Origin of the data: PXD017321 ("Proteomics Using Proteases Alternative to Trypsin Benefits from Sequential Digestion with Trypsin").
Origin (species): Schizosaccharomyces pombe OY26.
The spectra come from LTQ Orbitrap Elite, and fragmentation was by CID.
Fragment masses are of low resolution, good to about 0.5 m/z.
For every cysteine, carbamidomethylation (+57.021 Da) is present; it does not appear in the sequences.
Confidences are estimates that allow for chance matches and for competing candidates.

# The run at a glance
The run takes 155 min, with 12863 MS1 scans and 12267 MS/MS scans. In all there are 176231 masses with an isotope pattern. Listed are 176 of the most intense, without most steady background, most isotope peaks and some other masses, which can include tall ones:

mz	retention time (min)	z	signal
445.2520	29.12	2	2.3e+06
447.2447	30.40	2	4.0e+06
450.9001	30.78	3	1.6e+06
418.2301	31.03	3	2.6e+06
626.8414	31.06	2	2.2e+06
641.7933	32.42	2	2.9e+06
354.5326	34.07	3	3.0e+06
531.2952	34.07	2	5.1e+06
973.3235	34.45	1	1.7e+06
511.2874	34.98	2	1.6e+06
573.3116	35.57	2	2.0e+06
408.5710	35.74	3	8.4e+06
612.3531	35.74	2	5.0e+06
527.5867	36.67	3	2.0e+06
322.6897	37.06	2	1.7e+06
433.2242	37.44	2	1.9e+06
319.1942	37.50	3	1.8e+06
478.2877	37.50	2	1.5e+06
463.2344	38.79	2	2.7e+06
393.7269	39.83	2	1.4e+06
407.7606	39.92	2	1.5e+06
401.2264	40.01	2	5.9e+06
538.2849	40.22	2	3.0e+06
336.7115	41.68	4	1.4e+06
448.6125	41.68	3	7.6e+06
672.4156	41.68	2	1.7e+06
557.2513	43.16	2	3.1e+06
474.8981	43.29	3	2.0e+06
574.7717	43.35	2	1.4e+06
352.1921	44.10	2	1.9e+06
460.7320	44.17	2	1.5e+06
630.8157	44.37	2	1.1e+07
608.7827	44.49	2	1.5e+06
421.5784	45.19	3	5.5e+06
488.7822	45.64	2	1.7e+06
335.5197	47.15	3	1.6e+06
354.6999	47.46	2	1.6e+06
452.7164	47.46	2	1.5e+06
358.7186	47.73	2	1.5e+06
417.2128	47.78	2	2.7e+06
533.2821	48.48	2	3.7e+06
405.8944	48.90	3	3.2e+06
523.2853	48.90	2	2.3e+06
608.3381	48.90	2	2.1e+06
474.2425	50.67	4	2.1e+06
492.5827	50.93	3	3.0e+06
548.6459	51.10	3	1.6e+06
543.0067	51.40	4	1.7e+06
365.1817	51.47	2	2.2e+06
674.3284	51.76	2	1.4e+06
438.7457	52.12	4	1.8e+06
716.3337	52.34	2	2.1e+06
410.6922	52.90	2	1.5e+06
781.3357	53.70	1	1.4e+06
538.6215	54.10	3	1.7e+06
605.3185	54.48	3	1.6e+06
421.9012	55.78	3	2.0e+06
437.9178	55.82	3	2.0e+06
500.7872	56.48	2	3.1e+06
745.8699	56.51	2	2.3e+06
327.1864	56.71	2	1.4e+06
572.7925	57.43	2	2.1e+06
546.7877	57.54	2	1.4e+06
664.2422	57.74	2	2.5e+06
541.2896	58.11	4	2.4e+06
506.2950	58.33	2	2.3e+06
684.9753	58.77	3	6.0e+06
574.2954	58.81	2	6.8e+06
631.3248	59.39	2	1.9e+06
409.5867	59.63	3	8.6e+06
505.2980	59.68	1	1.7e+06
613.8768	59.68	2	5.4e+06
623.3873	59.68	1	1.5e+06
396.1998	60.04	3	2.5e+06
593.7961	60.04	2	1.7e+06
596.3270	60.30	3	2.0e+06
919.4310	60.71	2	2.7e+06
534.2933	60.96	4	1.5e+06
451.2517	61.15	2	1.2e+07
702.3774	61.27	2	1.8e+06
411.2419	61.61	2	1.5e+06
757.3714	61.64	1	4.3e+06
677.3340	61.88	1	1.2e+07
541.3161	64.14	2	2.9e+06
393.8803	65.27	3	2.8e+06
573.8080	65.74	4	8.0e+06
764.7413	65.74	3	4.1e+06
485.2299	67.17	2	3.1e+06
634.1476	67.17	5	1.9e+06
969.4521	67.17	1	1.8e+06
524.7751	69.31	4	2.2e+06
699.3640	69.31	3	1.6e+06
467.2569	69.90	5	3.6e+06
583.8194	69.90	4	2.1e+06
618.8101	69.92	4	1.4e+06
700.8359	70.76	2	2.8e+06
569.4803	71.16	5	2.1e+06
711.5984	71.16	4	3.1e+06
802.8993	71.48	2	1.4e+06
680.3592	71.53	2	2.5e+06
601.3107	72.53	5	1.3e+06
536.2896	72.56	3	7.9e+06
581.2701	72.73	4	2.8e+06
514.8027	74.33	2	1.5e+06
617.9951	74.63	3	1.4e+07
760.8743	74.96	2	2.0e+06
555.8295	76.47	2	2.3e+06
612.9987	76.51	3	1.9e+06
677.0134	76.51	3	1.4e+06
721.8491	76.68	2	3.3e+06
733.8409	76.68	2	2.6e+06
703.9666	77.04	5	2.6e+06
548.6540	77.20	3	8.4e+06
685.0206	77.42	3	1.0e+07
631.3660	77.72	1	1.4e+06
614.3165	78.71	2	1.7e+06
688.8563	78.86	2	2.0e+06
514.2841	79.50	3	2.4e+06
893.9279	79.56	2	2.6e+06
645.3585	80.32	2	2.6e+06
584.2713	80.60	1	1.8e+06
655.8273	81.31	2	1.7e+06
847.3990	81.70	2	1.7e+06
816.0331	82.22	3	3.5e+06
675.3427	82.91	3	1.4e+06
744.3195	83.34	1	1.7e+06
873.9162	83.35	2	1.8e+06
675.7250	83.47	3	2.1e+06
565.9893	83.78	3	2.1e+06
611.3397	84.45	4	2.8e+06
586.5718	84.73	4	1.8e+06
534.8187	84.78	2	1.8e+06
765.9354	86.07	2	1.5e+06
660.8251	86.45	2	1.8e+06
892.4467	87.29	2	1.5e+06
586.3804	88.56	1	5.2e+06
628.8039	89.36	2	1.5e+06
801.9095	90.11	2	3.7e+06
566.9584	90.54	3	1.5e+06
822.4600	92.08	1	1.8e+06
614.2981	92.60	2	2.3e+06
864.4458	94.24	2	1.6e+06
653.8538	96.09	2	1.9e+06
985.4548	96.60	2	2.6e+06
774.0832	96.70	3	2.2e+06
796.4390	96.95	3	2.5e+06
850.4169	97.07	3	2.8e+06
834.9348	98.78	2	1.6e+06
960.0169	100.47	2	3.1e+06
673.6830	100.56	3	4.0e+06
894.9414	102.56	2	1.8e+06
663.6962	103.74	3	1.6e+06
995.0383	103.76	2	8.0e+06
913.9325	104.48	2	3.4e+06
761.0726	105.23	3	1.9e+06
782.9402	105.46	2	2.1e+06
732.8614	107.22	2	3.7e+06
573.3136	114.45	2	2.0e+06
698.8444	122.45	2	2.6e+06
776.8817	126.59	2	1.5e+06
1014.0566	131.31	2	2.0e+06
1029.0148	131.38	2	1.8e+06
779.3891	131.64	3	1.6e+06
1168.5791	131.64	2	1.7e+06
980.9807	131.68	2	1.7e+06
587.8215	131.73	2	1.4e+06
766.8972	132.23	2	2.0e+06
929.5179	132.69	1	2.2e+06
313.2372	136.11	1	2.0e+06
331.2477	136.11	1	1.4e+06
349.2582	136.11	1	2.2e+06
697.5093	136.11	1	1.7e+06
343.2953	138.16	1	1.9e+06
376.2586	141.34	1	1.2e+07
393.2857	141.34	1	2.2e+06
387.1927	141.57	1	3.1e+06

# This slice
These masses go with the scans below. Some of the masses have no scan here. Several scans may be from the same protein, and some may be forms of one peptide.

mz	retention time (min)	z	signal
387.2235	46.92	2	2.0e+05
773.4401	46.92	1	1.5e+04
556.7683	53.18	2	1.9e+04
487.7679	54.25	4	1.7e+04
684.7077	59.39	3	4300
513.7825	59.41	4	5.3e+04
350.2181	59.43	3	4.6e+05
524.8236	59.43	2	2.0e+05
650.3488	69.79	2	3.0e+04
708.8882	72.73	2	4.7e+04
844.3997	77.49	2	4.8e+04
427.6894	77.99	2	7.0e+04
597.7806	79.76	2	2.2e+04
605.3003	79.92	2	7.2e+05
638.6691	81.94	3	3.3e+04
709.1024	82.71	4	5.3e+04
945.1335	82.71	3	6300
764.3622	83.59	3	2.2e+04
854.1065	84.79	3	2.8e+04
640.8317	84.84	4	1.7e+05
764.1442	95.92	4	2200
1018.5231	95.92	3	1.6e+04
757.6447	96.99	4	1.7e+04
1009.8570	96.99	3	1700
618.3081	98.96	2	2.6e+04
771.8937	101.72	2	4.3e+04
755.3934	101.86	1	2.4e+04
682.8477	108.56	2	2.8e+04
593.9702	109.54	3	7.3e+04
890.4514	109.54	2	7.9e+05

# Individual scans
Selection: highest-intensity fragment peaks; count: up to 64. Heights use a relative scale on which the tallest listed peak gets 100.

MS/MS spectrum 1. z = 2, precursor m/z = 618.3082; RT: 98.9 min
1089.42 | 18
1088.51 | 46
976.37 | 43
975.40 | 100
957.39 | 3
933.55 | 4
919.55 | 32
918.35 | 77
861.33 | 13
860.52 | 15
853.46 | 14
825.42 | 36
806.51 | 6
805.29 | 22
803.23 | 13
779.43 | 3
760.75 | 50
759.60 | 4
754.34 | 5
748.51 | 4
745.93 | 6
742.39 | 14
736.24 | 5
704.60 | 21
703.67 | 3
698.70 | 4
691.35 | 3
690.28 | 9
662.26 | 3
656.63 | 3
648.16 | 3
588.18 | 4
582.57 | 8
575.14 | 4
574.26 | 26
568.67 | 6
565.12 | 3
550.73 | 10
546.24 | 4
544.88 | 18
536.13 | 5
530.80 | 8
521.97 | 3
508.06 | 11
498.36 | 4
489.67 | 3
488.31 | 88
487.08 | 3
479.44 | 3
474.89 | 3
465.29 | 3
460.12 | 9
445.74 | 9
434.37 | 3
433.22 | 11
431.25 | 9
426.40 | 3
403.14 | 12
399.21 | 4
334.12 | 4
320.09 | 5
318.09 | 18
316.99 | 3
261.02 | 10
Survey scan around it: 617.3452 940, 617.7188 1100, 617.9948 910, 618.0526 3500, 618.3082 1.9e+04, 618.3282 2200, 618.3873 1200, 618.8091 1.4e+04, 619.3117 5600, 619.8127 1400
Assignment: (+26.02)-VGHLPCDIGLE - long shot, 35%
From: Probable phosphatase SPAC5H10.03 (SPAC5H10.03, Q09676), if the peptide is right
Fragment assignments:
975.40,b9
488.31,b9²⁺
918.35,b8
1088.51,b10
976.37,b9 13C
805.29,b7
544.88,b10²⁺
318.09,y3
1089.42,b10 13C
803.23,y7
403.14,b7²⁺
433.22,b4
261.02,y2
431.25,y4
690.28,b6
320.09,b3
546.24,y5
957.39,b9-H2O
662.26,a6
434.37,b4 13C
691.35,b6 13C

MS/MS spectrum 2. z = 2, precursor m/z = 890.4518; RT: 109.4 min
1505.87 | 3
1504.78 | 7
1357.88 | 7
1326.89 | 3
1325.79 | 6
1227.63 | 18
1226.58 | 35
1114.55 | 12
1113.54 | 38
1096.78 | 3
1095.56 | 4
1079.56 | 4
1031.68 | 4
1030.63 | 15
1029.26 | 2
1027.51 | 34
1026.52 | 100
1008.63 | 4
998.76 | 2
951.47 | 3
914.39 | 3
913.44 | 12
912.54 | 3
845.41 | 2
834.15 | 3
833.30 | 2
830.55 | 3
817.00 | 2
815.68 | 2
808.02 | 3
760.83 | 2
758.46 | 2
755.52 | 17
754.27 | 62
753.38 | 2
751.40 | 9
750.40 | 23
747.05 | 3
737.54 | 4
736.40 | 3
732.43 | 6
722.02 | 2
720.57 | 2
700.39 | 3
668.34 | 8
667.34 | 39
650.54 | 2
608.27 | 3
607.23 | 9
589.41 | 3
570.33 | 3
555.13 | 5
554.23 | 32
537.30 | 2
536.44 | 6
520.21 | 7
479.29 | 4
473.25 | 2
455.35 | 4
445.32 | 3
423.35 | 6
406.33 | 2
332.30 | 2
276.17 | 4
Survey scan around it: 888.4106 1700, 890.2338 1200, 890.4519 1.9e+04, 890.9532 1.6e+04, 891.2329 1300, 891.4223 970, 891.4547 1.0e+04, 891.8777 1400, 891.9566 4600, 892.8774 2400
Assignment: GGPDKVPVYISPFFQE - near certain, 99%
From: Probable phosphatase SPAC5H10.03 (SPAC5H10.03, Q09676)
Fragment assignments:
1026.52,b10
754.27,y6
667.34,y5
1113.54,b11
1226.58,y10
1027.51,b10 13C
554.23,b6
750.40,b8
1227.63,y10 13C
1030.63,y8
913.44,b9
1114.55,b11 13C
751.40,b8 13C
668.34,y5 13C
1504.78,b14
1325.79,y11
732.43,b8-H2O
555.13,b6 13C
1008.63,b10-H2O
1095.56,b11-H2O
1031.68,y8 13C
276.17,y2
455.35,b5
1505.87,b14 13C
1326.89,y11 13C
914.39,b9 13C
570.33,y4
736.40,y6-H2O

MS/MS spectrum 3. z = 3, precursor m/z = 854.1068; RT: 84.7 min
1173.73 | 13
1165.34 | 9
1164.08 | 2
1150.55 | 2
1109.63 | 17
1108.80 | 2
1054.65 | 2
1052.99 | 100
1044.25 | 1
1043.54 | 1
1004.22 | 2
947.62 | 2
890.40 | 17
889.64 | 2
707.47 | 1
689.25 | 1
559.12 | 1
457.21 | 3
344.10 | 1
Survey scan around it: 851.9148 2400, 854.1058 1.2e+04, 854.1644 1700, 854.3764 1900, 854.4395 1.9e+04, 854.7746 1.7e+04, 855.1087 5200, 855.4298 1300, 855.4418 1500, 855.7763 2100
Assignment: SKQIPIDGIVCSPMRRTLQTME - very likely, 90%
From: Probable phosphatase SPAC5H10.03 (SPAC5H10.03, Q09676)
Fragment assignments:
1052.99,y18²⁺
890.40,y15²⁺
1165.34,y9
457.21,b4
947.62,y16²⁺
1108.80,y19²⁺
344.10,b3

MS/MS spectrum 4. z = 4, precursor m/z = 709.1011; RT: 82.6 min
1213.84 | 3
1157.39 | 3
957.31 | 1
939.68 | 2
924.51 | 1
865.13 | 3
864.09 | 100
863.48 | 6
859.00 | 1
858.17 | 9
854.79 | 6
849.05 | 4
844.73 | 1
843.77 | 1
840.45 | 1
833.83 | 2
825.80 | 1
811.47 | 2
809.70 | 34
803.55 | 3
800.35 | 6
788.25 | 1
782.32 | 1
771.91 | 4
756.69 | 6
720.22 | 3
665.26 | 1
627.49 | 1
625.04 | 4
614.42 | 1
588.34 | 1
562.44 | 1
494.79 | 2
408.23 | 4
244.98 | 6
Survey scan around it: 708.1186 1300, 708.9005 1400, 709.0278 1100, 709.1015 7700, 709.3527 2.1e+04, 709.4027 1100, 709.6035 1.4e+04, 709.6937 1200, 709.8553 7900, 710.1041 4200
Assignment: LDKLNKLYPKYNFQSCQDGIYPE - very likely, 90%
From: Probable phosphatase SPAC5H10.03 (SPAC5H10.03, Q09676)
Fragment assignments:
864.09,b21³⁺
809.70,b20³⁺
858.17,b21-H2O³⁺ or b21-NH3³⁺
244.98,y2
408.23,y3
771.91,b19³⁺
1157.39,b19²⁺

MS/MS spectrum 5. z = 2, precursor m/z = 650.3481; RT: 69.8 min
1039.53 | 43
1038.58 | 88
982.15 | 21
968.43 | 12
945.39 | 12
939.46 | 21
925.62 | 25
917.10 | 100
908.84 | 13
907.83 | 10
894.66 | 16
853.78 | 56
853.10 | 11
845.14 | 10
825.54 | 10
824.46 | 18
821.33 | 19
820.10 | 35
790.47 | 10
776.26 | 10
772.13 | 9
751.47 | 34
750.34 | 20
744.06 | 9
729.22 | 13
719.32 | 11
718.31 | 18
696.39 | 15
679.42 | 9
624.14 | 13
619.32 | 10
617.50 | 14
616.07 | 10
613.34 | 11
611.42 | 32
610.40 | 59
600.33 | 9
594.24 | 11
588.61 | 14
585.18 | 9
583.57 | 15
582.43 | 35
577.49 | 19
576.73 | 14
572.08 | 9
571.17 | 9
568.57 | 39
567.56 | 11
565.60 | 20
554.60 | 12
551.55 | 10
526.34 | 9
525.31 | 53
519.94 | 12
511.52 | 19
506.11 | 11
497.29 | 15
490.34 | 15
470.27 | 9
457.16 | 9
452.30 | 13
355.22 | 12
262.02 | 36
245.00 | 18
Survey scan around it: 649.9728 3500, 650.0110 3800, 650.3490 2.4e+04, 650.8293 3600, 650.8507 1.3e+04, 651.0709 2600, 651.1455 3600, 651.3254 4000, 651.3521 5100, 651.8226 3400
Assignment: KLLNLNQDVNE - near certain, 99%
From: Protein sly1 (sly1, O74534)
Fragment assignments:
1038.58,b9
1039.53,b9 13C
262.02,y2
582.43,b5
939.46,b8
824.46,b7
718.31,y6
696.39,b6
583.57,b5 13C
452.30,b4-NH3
945.39,y8
355.22,b3
719.32,y6 13C
825.54,b7 13C
679.42,b6-NH3

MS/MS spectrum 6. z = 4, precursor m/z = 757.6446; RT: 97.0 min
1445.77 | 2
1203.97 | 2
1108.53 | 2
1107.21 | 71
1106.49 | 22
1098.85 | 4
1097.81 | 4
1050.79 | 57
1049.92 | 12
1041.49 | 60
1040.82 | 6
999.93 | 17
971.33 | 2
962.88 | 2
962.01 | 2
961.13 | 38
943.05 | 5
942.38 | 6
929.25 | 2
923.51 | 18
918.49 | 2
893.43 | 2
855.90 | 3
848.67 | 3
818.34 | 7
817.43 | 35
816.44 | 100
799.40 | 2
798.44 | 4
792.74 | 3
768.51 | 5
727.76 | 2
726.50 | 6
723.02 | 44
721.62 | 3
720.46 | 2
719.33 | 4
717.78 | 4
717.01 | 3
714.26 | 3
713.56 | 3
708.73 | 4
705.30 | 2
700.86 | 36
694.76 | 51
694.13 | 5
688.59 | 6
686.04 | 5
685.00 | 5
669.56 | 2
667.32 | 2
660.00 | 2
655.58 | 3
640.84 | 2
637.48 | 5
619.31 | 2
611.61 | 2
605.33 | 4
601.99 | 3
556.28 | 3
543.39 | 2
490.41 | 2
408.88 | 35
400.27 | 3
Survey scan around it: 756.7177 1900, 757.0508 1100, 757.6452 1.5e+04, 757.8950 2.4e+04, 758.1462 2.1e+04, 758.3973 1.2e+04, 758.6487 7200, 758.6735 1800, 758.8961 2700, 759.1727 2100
Assignment: LAKYLYSFTDLEPKDVNTLPNDTKIE - near certain, 99%
From: Ankyrin repeat-containing protein P1E11.10 (SPCP1E11.10, Q9UU77)
Fragment assignments:
816.44,y7
1041.49,b18-H2O²⁺ or b18-NH3²⁺
723.02,b12²⁺
961.13,b25³⁺
408.88,y7²⁺
817.43,y7 13C
1106.49,b19²⁺
923.51,b24³⁺
999.93,b17²⁺
1049.92,b18²⁺
798.44,y7-H2O
719.33,y6
605.33,y5
601.99,b10²⁺
490.41,y4
720.46,y6 13C

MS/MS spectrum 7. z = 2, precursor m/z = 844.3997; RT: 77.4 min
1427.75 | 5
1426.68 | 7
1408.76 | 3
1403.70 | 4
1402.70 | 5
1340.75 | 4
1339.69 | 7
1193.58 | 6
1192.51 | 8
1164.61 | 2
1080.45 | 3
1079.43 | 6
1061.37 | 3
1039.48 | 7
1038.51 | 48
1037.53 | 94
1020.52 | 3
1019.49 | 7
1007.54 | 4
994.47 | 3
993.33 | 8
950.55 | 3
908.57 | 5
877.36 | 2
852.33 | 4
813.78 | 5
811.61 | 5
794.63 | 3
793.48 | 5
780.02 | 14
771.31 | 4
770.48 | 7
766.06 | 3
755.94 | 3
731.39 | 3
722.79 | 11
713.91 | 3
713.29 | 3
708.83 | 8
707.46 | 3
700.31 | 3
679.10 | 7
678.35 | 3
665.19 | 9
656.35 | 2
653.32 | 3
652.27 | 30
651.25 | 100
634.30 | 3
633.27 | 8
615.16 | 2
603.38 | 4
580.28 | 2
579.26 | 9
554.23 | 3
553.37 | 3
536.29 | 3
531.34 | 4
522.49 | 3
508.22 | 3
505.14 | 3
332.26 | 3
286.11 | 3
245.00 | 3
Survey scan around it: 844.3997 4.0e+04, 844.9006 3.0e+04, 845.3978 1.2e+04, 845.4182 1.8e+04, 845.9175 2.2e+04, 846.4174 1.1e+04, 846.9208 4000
Assignment: (+42.01)-SRSYDSRTTIFSPE - near certain, 99%
From: Probable proteasome subunit alpha type-3 (SPAC13C5.01c, Q09682)
Fragment assignments:
651.25,b5
1037.53,y9
1038.51,y9 13C
652.27,b5 13C
780.02,y13²⁺
722.79,b12²⁺
1192.51,b10-NH3
633.27,b5-H2O
1426.68,b12-NH3
1019.49,y9-H2O
1339.69,b11-NH3
1193.58,b10-NH3 13C
1079.43,b9-NH3
1402.70,y12
1427.75,b12-NH3 13C
1403.70,y12 13C
1340.75,b11-NH3 13C
508.22,a4
245.00,y2
332.26,y3
286.11,b2
950.55,y8
1080.45,b9-NH3 13C
536.29,b4
877.36,b7-NH3

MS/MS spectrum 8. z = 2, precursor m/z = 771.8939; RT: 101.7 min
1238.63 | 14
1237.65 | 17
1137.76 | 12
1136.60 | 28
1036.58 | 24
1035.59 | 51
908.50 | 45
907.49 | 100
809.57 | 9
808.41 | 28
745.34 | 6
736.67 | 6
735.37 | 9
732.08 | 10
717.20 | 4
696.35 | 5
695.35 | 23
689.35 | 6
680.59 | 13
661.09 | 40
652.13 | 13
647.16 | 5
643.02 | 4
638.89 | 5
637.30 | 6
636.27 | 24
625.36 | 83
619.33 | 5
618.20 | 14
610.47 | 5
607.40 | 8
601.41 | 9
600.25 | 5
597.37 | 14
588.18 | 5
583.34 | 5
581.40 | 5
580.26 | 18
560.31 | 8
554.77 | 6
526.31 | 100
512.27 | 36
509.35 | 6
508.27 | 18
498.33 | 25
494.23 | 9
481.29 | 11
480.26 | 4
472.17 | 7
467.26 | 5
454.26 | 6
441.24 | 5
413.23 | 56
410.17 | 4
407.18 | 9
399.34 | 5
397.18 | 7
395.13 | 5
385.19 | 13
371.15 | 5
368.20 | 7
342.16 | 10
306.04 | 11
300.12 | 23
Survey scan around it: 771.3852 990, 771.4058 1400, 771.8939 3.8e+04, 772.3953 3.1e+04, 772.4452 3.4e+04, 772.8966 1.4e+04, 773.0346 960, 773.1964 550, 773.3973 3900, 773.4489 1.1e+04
Assignment: FRIYDLVQTTTGE - near certain, 99%
From: Probable phosphatase SPAC5H10.03 (SPAC5H10.03, Q09676)
Fragment assignments:
907.49,b7
1035.59,b8
908.50,b7 13C
808.41,b6
1136.60,b9
636.27,y6
1036.58,b8 13C
695.35,b5
508.27,y5
580.26,b4
1237.65,b10
618.20,y6-H2O
1238.63,b10 13C
1137.76,b9 13C
306.04,y3
735.37,y7
809.57,b6 13C
407.18,y4
637.30,y6 13C
454.26,b7²⁺
509.35,y5 13C
399.34,b3-H2O
696.35,b5 13C
581.40,b4 13C

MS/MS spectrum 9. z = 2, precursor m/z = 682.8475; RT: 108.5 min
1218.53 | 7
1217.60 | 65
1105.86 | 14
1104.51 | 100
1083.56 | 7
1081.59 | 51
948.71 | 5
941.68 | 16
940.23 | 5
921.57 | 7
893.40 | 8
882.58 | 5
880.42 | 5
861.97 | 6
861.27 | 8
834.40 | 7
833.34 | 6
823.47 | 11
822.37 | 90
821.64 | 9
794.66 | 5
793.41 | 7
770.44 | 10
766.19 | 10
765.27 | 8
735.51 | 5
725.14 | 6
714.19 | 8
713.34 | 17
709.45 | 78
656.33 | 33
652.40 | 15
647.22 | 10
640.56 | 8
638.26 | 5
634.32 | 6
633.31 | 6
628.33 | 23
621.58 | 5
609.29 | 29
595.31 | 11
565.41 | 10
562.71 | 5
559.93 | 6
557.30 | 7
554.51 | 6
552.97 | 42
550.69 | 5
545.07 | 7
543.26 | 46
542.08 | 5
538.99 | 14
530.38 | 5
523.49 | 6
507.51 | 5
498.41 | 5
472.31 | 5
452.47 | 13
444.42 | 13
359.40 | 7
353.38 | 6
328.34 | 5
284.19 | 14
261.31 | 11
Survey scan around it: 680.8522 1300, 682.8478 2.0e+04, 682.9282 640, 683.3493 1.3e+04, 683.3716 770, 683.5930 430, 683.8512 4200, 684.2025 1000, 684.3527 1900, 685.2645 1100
Assignment: AIVCVLGGGNYLE - near certain, 99%
From: Protein sly1 (sly1, O74534)
Fragment assignments:
1104.51,b11
822.37,y8
709.45,y7
1217.60,b12
1081.59,y10
543.26,b5
656.33,b6
628.33,a6
713.34,b7
941.68,b10
652.40,y6
284.19,b3
444.42,b4
595.31,y5
823.47,y8 13C
261.31,y2
770.44,b8
714.19,b7 13C
921.57,y9
1218.53,b12 13C
634.32,y6-H2O
638.26,b6-H2O

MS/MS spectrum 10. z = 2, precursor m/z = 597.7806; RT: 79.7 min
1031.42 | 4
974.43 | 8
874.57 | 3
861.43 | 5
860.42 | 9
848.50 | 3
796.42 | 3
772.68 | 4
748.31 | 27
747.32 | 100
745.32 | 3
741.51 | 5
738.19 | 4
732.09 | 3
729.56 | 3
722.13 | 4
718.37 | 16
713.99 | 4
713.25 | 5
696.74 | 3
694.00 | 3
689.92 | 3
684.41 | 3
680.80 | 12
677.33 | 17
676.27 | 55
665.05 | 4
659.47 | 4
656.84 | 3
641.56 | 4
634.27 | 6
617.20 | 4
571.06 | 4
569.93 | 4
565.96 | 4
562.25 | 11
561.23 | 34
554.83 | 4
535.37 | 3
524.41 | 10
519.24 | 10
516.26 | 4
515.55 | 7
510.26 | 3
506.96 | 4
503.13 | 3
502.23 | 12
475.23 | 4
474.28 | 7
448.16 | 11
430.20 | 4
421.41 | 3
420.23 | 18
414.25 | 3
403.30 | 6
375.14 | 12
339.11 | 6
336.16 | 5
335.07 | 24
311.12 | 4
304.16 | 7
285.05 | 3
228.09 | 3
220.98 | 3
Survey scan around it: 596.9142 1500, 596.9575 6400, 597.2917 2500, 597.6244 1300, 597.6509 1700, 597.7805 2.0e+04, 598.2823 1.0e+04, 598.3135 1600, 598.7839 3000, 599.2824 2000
Assignment: YGNLADWARE - near certain, 99%
From: Protein sly1 (sly1, O74534)
Fragment assignments:
747.32,y6
676.27,y5
561.23,y4
748.31,y6 13C
335.07,b3
420.23,a4
677.33,y5 13C
502.23,b5-NH3
375.14,y3
448.16,b4
562.25,y4 13C
519.24,b5
524.41,b9²⁺
860.42,y7
974.43,y8
304.16,y2
634.27,b6
861.43,y7 13C
617.20,b6-NH3
430.20,b4-H2O
1031.42,y9
220.98,b2
503.13,b5-NH3 13C

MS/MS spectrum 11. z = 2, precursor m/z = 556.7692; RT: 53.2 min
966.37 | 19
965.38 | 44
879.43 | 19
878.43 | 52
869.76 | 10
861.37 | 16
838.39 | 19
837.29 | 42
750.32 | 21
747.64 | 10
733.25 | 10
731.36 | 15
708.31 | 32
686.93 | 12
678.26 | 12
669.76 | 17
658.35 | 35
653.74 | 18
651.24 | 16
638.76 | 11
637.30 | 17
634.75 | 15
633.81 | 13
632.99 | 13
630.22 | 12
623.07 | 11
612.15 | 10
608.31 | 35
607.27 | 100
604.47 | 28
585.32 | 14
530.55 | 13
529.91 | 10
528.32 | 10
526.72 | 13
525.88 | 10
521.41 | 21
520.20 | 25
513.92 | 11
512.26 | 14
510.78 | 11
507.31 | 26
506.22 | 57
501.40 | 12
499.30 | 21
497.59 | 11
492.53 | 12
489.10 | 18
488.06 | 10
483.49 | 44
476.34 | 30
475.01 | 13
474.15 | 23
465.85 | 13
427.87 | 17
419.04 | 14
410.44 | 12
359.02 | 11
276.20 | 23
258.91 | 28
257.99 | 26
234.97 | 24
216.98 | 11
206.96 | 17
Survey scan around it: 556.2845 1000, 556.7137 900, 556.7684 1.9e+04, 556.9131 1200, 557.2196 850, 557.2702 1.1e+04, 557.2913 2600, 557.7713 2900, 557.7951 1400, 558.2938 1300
Assignment: YAKLMTEQE - near certain, 99%
From: Ankyrin repeat-containing protein P1E11.10 (SPCP1E11.10, Q9UU77)
Fragment assignments:
607.27,b5
506.22,y4
878.43,y7
965.38,b8
483.49,b8²⁺
837.29,b7
608.31,b5 13C
708.31,b6
476.34,b4
507.31,y4 13C
234.97,b2
276.20,y2
750.32,y6
879.43,y7 13C
966.37,b8 13C
838.39,b7 13C
206.96,a2
637.30,y5
861.37,y7-NH3
216.98,b2-H2O

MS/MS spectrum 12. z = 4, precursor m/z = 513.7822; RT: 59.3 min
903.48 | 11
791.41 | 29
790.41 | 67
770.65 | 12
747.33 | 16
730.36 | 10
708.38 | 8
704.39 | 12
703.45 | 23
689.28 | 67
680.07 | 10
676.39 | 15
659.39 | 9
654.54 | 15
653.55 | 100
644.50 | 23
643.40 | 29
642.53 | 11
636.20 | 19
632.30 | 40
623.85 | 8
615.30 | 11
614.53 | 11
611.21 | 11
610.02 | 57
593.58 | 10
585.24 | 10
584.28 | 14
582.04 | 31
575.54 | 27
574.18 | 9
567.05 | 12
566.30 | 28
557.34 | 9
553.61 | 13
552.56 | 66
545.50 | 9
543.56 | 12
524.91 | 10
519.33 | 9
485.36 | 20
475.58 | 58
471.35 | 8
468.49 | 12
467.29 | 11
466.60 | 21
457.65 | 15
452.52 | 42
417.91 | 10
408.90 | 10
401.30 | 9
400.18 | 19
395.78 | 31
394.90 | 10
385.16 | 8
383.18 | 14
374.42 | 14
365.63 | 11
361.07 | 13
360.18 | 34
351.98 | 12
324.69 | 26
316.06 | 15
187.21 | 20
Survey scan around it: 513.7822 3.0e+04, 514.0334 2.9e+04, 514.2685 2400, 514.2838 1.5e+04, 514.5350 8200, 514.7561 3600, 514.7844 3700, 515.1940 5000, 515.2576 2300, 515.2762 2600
Assignment: KRDIYASDVTISAIRSKE - near certain, 99%
From: Probable phosphatase SPAC5H10.03 (SPAC5H10.03, Q09676)
Fragment assignments:
653.55,y12²⁺
689.28,y13²⁺
790.41,y7
552.56,y10²⁺
475.58,b8²⁺
610.02,y11²⁺
452.52,y8²⁺
632.30,y5
395.78,y7²⁺
791.41,y7 13C
575.54,b10²⁺
703.45,y6
400.18,b3
747.33,b6
676.39,b5
374.42,b6²⁺
383.18,b3-NH3
770.65,y14²⁺
704.39,y6 13C
903.48,y8
615.30,y5-NH3
417.91,b7²⁺
524.91,b9²⁺
730.36,b6-NH3
519.33,y4

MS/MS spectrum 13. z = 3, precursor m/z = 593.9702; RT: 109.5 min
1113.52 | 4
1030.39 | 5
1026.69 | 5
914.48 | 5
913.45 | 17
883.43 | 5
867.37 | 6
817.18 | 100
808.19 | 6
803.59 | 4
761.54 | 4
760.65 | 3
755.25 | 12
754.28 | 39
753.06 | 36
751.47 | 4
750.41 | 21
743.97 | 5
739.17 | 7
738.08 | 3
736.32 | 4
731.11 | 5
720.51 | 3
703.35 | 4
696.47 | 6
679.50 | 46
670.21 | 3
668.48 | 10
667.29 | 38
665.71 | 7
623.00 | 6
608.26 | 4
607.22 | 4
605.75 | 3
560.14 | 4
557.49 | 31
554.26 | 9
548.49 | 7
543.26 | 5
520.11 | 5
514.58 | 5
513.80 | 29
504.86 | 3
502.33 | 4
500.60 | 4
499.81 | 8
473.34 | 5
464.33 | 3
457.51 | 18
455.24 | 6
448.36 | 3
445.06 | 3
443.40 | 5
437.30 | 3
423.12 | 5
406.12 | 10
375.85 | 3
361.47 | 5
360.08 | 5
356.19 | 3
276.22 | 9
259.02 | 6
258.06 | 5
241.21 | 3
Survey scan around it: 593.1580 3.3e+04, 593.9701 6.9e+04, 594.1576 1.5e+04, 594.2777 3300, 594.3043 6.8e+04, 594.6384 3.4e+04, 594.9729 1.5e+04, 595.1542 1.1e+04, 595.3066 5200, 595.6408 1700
The same neutral mass as scan 2, in a different charge state and at about the same time. Shared peaks include scan 2's b8, b9, b10, b11, y2, y5, y6 and y8.
Assignment: GGPDKVPVYISPFFQE - near certain, 99%
From: Probable phosphatase SPAC5H10.03 (SPAC5H10.03, Q09676)
Fragment assignments:
817.18,b15²⁺
679.50,b13²⁺
754.28,y6
667.29,y5
753.06,b14²⁺
557.49,b11²⁺
513.80,b10²⁺
750.41,b8
457.51,b9²⁺
913.45,b9
755.25,y6 13C
406.12,y3-NH3
668.48,y5 13C
554.26,b6
276.22,y2
867.37,y7
455.24,b5
259.02,y2-NH3
258.06,y2-H2O
1030.39,y8
914.48,b9 13C
423.12,y3
1026.69,b10
1113.52,b11
751.47,b8 13C
736.32,y6-H2O
375.85,b8²⁺

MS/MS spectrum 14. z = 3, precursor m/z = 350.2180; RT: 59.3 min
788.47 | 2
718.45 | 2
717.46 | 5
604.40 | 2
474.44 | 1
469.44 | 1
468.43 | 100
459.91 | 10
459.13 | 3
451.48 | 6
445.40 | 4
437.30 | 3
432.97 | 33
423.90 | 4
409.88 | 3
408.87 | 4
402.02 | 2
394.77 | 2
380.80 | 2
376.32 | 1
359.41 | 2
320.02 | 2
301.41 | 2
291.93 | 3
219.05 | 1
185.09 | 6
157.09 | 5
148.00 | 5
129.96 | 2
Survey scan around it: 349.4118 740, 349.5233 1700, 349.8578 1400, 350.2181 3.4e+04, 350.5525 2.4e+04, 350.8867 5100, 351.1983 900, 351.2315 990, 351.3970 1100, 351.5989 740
Assignment: IALKKYLAE - near certain, 99%
From: Probable phosphatase SPAC5H10.03 (SPAC5H10.03, Q09676)
Fragment assignments:
468.43,y8²⁺
432.97,y7²⁺
451.48,b8²⁺
185.09,b2
148.00,y1
717.46,b6
157.09,a2
423.90,y7-H2O²⁺
718.45,b6 13C

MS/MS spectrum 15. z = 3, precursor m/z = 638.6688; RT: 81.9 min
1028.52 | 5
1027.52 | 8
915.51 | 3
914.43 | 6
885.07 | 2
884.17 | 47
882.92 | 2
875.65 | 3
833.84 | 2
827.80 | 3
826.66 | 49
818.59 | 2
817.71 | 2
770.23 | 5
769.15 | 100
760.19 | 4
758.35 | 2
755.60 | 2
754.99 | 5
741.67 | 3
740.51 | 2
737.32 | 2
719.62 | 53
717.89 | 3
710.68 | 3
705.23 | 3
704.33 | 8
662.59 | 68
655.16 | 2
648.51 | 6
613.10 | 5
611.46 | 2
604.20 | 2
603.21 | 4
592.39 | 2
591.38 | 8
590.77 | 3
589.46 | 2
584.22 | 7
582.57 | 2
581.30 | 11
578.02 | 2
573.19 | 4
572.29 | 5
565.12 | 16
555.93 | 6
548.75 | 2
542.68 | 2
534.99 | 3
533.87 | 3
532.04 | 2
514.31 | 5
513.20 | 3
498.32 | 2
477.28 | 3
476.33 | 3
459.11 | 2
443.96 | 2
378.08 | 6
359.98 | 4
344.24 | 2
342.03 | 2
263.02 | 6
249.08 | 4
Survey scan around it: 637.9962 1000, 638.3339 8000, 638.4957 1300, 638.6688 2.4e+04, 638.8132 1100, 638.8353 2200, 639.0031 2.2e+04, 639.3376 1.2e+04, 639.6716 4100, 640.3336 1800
Assignment: IDRILALRDTGVNVDDE - near certain, 99%
From: Ankyrin repeat-containing protein P1E11.10 (SPCP1E11.10, Q9UU77)
Fragment assignments:
769.15,b14²⁺
662.59,b12²⁺
719.62,b13²⁺
826.66,b15²⁺
884.17,b16²⁺
591.38,y5
378.08,y3
263.02,y2
533.87,b9²⁺
477.28,y4
476.33,b8²⁺
611.46,b5
592.39,y5 13C

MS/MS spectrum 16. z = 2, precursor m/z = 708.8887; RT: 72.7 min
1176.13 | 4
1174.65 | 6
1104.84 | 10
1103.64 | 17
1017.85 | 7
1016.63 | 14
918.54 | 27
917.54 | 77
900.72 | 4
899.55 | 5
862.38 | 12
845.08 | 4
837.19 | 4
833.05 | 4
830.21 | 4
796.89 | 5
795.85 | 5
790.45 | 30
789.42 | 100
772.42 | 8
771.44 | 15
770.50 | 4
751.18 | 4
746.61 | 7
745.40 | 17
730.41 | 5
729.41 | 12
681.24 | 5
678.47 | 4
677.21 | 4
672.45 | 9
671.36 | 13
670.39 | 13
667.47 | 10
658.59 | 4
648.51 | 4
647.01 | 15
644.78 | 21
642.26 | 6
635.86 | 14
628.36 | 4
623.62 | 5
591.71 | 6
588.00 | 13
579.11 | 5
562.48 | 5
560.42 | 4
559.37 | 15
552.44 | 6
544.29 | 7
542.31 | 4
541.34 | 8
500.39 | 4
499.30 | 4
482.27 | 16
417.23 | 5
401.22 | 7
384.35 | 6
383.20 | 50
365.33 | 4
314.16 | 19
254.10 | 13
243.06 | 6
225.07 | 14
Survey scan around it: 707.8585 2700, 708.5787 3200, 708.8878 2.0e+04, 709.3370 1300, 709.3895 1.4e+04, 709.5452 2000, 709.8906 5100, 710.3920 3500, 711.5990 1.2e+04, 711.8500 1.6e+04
Assignment: (+42.01)-SIASVKTPSSLRE - near certain, 99%
From: Protein sly1 (sly1, O74534)
Fragment assignments:
789.42,y7
917.54,y8
383.20,b4-H2O
790.45,y7 13C
918.54,y8 13C
314.16,b3
1103.64,y10
482.27,b5-H2O
771.44,y7-H2O
225.07,b2-H2O
1016.63,y9
588.00,y11²⁺
670.39,y6-H2O
671.36,y6-NH3
729.41,b7
401.22,b4
552.44,y10²⁺
243.06,b2
384.35,b4-H2O 13C
1174.65,y11
417.23,y3
730.41,b7 13C
899.55,y8-H2O
628.36,b6

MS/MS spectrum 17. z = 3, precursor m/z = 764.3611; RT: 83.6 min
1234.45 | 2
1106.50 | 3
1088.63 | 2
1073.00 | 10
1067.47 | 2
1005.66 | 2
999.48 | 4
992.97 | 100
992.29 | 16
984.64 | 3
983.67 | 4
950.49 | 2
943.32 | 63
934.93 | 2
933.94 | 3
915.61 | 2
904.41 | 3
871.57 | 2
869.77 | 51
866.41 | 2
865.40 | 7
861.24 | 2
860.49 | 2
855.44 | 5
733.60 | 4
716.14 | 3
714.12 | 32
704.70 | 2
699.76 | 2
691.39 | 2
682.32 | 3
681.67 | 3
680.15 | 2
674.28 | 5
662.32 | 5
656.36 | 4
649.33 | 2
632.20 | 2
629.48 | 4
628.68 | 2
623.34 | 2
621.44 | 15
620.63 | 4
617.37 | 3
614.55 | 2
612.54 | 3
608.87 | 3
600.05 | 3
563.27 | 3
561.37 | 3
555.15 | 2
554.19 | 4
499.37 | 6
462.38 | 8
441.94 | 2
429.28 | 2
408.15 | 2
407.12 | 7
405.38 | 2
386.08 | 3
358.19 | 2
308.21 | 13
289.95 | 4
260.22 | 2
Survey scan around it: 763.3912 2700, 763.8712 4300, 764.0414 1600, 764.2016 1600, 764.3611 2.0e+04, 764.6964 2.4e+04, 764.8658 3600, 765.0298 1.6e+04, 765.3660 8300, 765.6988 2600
Assignment: RGGDINIRDQDGETPLFVCE - near certain, 99%
From: Ankyrin repeat-containing protein P1E11.10 (SPCP1E11.10, Q9UU77)
Fragment assignments:
992.97,b18²⁺
943.32,b17²⁺
869.77,b16²⁺
714.12,b13²⁺
308.21,y2
1073.00,b19²⁺
407.12,y3
865.40,y7
554.19,y4
563.27,b10²⁺
933.94,b17-H2O²⁺
386.08,b4
358.19,a4
866.41,y7 13C
408.15,y3 13C

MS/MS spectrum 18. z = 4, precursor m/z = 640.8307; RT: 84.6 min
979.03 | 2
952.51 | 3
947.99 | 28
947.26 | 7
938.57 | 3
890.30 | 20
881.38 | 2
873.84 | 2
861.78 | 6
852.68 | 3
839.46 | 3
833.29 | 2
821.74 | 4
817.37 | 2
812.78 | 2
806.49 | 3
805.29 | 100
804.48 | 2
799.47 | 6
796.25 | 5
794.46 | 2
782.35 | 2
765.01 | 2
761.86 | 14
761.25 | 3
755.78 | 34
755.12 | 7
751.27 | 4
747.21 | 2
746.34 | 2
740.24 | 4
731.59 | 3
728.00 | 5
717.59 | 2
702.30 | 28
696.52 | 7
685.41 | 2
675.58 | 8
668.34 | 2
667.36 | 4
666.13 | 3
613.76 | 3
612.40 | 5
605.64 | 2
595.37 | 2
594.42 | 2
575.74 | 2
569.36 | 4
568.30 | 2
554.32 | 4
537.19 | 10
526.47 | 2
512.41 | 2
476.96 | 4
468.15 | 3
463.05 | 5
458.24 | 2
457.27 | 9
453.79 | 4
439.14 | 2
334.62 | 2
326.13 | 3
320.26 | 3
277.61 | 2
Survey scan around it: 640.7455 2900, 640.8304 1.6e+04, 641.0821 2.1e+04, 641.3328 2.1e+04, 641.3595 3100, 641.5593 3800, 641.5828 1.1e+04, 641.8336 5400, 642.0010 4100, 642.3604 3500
Assignment: SKQIPIDGIVCSPMRRTLQTME - near certain, 99%
From: Probable phosphatase SPAC5H10.03 (SPAC5H10.03, Q09676)
Fragment assignments:
805.29,y13²⁺ or b21³⁺
755.78,y12²⁺
702.30,y18³⁺
890.30,y15²⁺
761.86,b20³⁺
537.19,y13³⁺ or b5-NH3
457.27,b4
554.32,b5
667.36,b6
839.46,b8
326.13,b3-H2O
952.51,b9
782.35,b7
458.24,b4 13C
668.34,b6 13C

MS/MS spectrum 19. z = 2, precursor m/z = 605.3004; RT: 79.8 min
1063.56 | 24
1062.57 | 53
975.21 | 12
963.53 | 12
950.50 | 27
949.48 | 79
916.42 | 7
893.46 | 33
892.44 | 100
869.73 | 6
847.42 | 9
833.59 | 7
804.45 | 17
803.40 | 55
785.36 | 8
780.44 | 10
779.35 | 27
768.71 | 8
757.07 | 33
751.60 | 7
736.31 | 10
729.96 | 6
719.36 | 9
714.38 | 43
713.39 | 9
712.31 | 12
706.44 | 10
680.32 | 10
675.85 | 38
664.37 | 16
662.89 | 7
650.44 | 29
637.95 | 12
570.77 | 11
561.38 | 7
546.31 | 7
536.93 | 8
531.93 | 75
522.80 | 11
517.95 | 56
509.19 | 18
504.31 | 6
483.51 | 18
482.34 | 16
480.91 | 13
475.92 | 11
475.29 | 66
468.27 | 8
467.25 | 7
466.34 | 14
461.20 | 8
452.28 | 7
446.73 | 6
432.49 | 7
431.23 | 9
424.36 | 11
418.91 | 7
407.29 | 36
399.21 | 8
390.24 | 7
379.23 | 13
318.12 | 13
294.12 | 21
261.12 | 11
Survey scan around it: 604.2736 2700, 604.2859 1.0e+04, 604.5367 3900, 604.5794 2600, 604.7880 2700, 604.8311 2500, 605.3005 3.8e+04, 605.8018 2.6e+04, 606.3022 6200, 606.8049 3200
Assignment: VGHLPCDIGLE - near certain, 99%
From: Probable phosphatase SPAC5H10.03 (SPAC5H10.03, Q09676)
Fragment assignments:
892.44,b8
949.48,b9
531.93,b10²⁺
475.29,b9²⁺
803.40,y7
1062.57,b10
407.29,b4
893.46,b8 13C
950.50,b9 13C
779.35,b7
1063.56,b10 13C
294.12,b3
804.45,y7 13C
664.37,b6
379.23,a4
318.12,y3
261.12,y2
780.44,b7 13C
706.44,y6
431.23,y4
785.36,y7-H2O
546.31,y5
916.42,y8
504.31,b5
446.73,b8²⁺

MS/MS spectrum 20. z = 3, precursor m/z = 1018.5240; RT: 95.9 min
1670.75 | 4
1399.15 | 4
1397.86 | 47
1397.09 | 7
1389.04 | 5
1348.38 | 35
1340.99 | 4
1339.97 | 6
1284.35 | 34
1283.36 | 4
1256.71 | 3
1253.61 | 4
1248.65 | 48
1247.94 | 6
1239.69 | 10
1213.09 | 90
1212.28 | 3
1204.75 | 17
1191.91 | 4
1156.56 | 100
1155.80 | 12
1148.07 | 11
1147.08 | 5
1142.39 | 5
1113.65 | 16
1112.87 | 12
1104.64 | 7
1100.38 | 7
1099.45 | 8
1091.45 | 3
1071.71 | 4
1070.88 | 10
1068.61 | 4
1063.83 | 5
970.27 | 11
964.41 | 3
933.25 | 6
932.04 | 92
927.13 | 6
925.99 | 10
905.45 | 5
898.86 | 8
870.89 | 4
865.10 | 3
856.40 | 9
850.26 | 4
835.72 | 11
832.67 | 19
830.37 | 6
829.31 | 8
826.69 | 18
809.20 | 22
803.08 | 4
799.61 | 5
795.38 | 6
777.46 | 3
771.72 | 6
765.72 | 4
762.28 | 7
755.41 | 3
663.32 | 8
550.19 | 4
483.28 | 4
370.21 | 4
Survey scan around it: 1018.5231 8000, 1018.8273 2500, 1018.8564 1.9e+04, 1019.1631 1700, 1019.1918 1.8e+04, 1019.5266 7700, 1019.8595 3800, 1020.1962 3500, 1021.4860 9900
Assignment: IAHDLINQYNADTTVKNNDGLIAAQVIE - very likely, 90%
From: Ankyrin repeat-containing protein P1E11.10 (SPCP1E11.10, Q9UU77)
Fragment assignments:
1156.56,b21²⁺
932.04,b26³⁺
1213.09,b22²⁺
809.20,b22³⁺
832.67,b23³⁺
826.69,b15-H2O²⁺ or b23-H2O³⁺
835.72,b15²⁺
1070.88,b19²⁺
925.99,b26-H2O³⁺
856.40,y8
898.86,b25³⁺
663.32,b6
1099.45,b20²⁺
1147.08,b21-H2O²⁺
905.45,b8
1253.61,b11
550.19,b5
1068.61,b9
777.46,b7
1256.71,y12

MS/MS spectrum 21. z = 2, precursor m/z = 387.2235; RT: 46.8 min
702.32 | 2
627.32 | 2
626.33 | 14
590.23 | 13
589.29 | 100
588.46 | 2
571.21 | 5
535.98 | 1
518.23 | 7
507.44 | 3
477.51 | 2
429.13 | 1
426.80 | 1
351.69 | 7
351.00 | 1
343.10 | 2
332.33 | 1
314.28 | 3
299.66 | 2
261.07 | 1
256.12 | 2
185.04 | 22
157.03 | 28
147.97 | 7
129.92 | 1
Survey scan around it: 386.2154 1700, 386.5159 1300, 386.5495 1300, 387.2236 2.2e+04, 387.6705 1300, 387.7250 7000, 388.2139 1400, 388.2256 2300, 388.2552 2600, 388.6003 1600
Assignment: ALAKELE - near certain, 99%
From: Probable phosphatase SPAC5H10.03 (SPAC5H10.03, Q09676) (or a close relative)
Fragment assignments:
589.29,y5
157.03,a2
185.04,b2
626.33,b6
590.23,y5 13C
351.69,y6²⁺
518.23,y4
147.97,y1
571.21,y5-H2O
256.12,b3
627.32,b6 13C
261.07,y2

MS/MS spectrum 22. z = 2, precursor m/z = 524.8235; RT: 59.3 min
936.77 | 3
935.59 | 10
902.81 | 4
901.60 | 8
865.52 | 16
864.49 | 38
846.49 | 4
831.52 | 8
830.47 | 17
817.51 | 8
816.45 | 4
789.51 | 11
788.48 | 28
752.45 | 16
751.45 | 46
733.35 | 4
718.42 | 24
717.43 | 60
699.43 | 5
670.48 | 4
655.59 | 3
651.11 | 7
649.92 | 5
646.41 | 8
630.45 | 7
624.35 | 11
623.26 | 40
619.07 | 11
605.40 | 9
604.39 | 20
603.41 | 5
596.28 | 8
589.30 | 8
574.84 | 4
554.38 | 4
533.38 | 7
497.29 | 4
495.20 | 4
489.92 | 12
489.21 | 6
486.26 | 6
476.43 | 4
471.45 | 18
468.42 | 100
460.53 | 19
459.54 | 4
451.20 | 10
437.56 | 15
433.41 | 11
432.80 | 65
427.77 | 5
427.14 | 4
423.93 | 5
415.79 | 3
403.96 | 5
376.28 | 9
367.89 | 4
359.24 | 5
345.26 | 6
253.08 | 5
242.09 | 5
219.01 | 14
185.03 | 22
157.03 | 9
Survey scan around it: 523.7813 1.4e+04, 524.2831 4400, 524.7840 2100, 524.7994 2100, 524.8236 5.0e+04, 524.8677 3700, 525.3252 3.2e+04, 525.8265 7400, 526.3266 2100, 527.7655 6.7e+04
The same neutral mass as scan 14, in a different charge state and at about the same time. Shared peaks include scan 14's b2, b6, b8²⁺, y7²⁺ and y8²⁺.
Assignment: IALKKYLAE - near certain, 99%
From: Probable phosphatase SPAC5H10.03 (SPAC5H10.03, Q09676)
Fragment assignments:
468.42,y8²⁺
432.80,y7²⁺
717.43,b6
751.45,y6
623.26,y5
864.49,y7
718.42,b6 13C
185.03,b2
830.47,b7
865.52,y7 13C
752.45,y6 13C
219.01,y2
624.35,y5 13C
935.59,y8
451.20,b8²⁺
157.03,a2
376.28,y6²⁺
901.60,b8
831.52,b7 13C
699.43,b6-H2O
495.20,y4
846.49,y7-H2O
554.38,b5
733.35,y6-H2O
936.77,y8 13C

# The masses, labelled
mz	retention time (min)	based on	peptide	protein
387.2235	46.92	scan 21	ALAKELE	SPAC5H10.03 (or a close relative)
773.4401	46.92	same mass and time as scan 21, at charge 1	ALAKELE	SPAC5H10.03 (or a close relative)
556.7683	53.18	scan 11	YAKLMTEQE	SPCP1E11.10
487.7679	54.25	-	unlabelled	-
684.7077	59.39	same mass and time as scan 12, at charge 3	KRDIYASDVTISAIRSKE	SPAC5H10.03
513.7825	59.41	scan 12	KRDIYASDVTISAIRSKE	SPAC5H10.03
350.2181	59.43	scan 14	IALKKYLAE	SPAC5H10.03
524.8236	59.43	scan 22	IALKKYLAE	SPAC5H10.03
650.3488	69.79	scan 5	KLLNLNQDVNE	sly1
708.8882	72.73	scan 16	(+42.01)-SIASVKTPSSLRE	sly1
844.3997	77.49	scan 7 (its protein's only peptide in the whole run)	(+42.01)-SRSYDSRTTIFSPE	SPAC13C5.01c (rests on one peptide)
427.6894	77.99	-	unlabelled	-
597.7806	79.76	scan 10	YGNLADWARE	sly1
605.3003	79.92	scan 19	VGHLPCDIGLE	SPAC5H10.03
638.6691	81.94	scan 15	IDRILALRDTGVNVDDE	SPCP1E11.10
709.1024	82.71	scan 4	LDKLNKLYPKYNFQSCQDGIYPE	SPAC5H10.03
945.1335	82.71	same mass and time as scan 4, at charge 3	LDKLNKLYPKYNFQSCQDGIYPE	SPAC5H10.03
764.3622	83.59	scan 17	RGGDINIRDQDGETPLFVCE	SPCP1E11.10
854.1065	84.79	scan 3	SKQIPIDGIVCSPMRRTLQTME	SPAC5H10.03
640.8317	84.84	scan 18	SKQIPIDGIVCSPMRRTLQTME	SPAC5H10.03
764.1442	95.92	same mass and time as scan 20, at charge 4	IAHDLINQYNADTTVKNNDGLIAAQVIE	SPCP1E11.10
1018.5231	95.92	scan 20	IAHDLINQYNADTTVKNNDGLIAAQVIE	SPCP1E11.10
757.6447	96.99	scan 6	LAKYLYSFTDLEPKDVNTLPNDTKIE	SPCP1E11.10
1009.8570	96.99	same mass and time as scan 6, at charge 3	LAKYLYSFTDLEPKDVNTLPNDTKIE	SPCP1E11.10
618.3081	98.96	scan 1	(+26.02)-VGHLPCDIGLE (only a guess)	SPAC5H10.03, if the peptide is right
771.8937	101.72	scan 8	FRIYDLVQTTTGE	SPAC5H10.03
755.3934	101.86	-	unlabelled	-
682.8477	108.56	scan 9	AIVCVLGGGNYLE	sly1
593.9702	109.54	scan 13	GGPDKVPVYISPFFQE	SPAC5H10.03
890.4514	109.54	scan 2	GGPDKVPVYISPFFQE	SPAC5H10.03

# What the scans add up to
- Scans 2, 3, 4, 8, 12, 13, 14, 18, 19, 21 and 22: 8 peptides of Probable phosphatase SPAC5H10.03 (SPAC5H10.03, Q09676). These scans cover residues 44-149 and 198-210 of its 219 residues. 1 of the peptides could also come from a close relative. Scan 1 may belong here too.
- Scans 5, 9, 10 and 16: 4 peptides of Protein sly1 (sly1, O74534). These scans cover residues 2-14, 22-32 and 589-611 of its 639 residues.
- Scans 6, 11, 15, 17 and 20: 5 peptides of Ankyrin repeat-containing protein P1E11.10 (SPCP1E11.10, Q9UU77). These scans cover residues 59-78, 82-109, 117-151 and 169-185 of its 207 residues.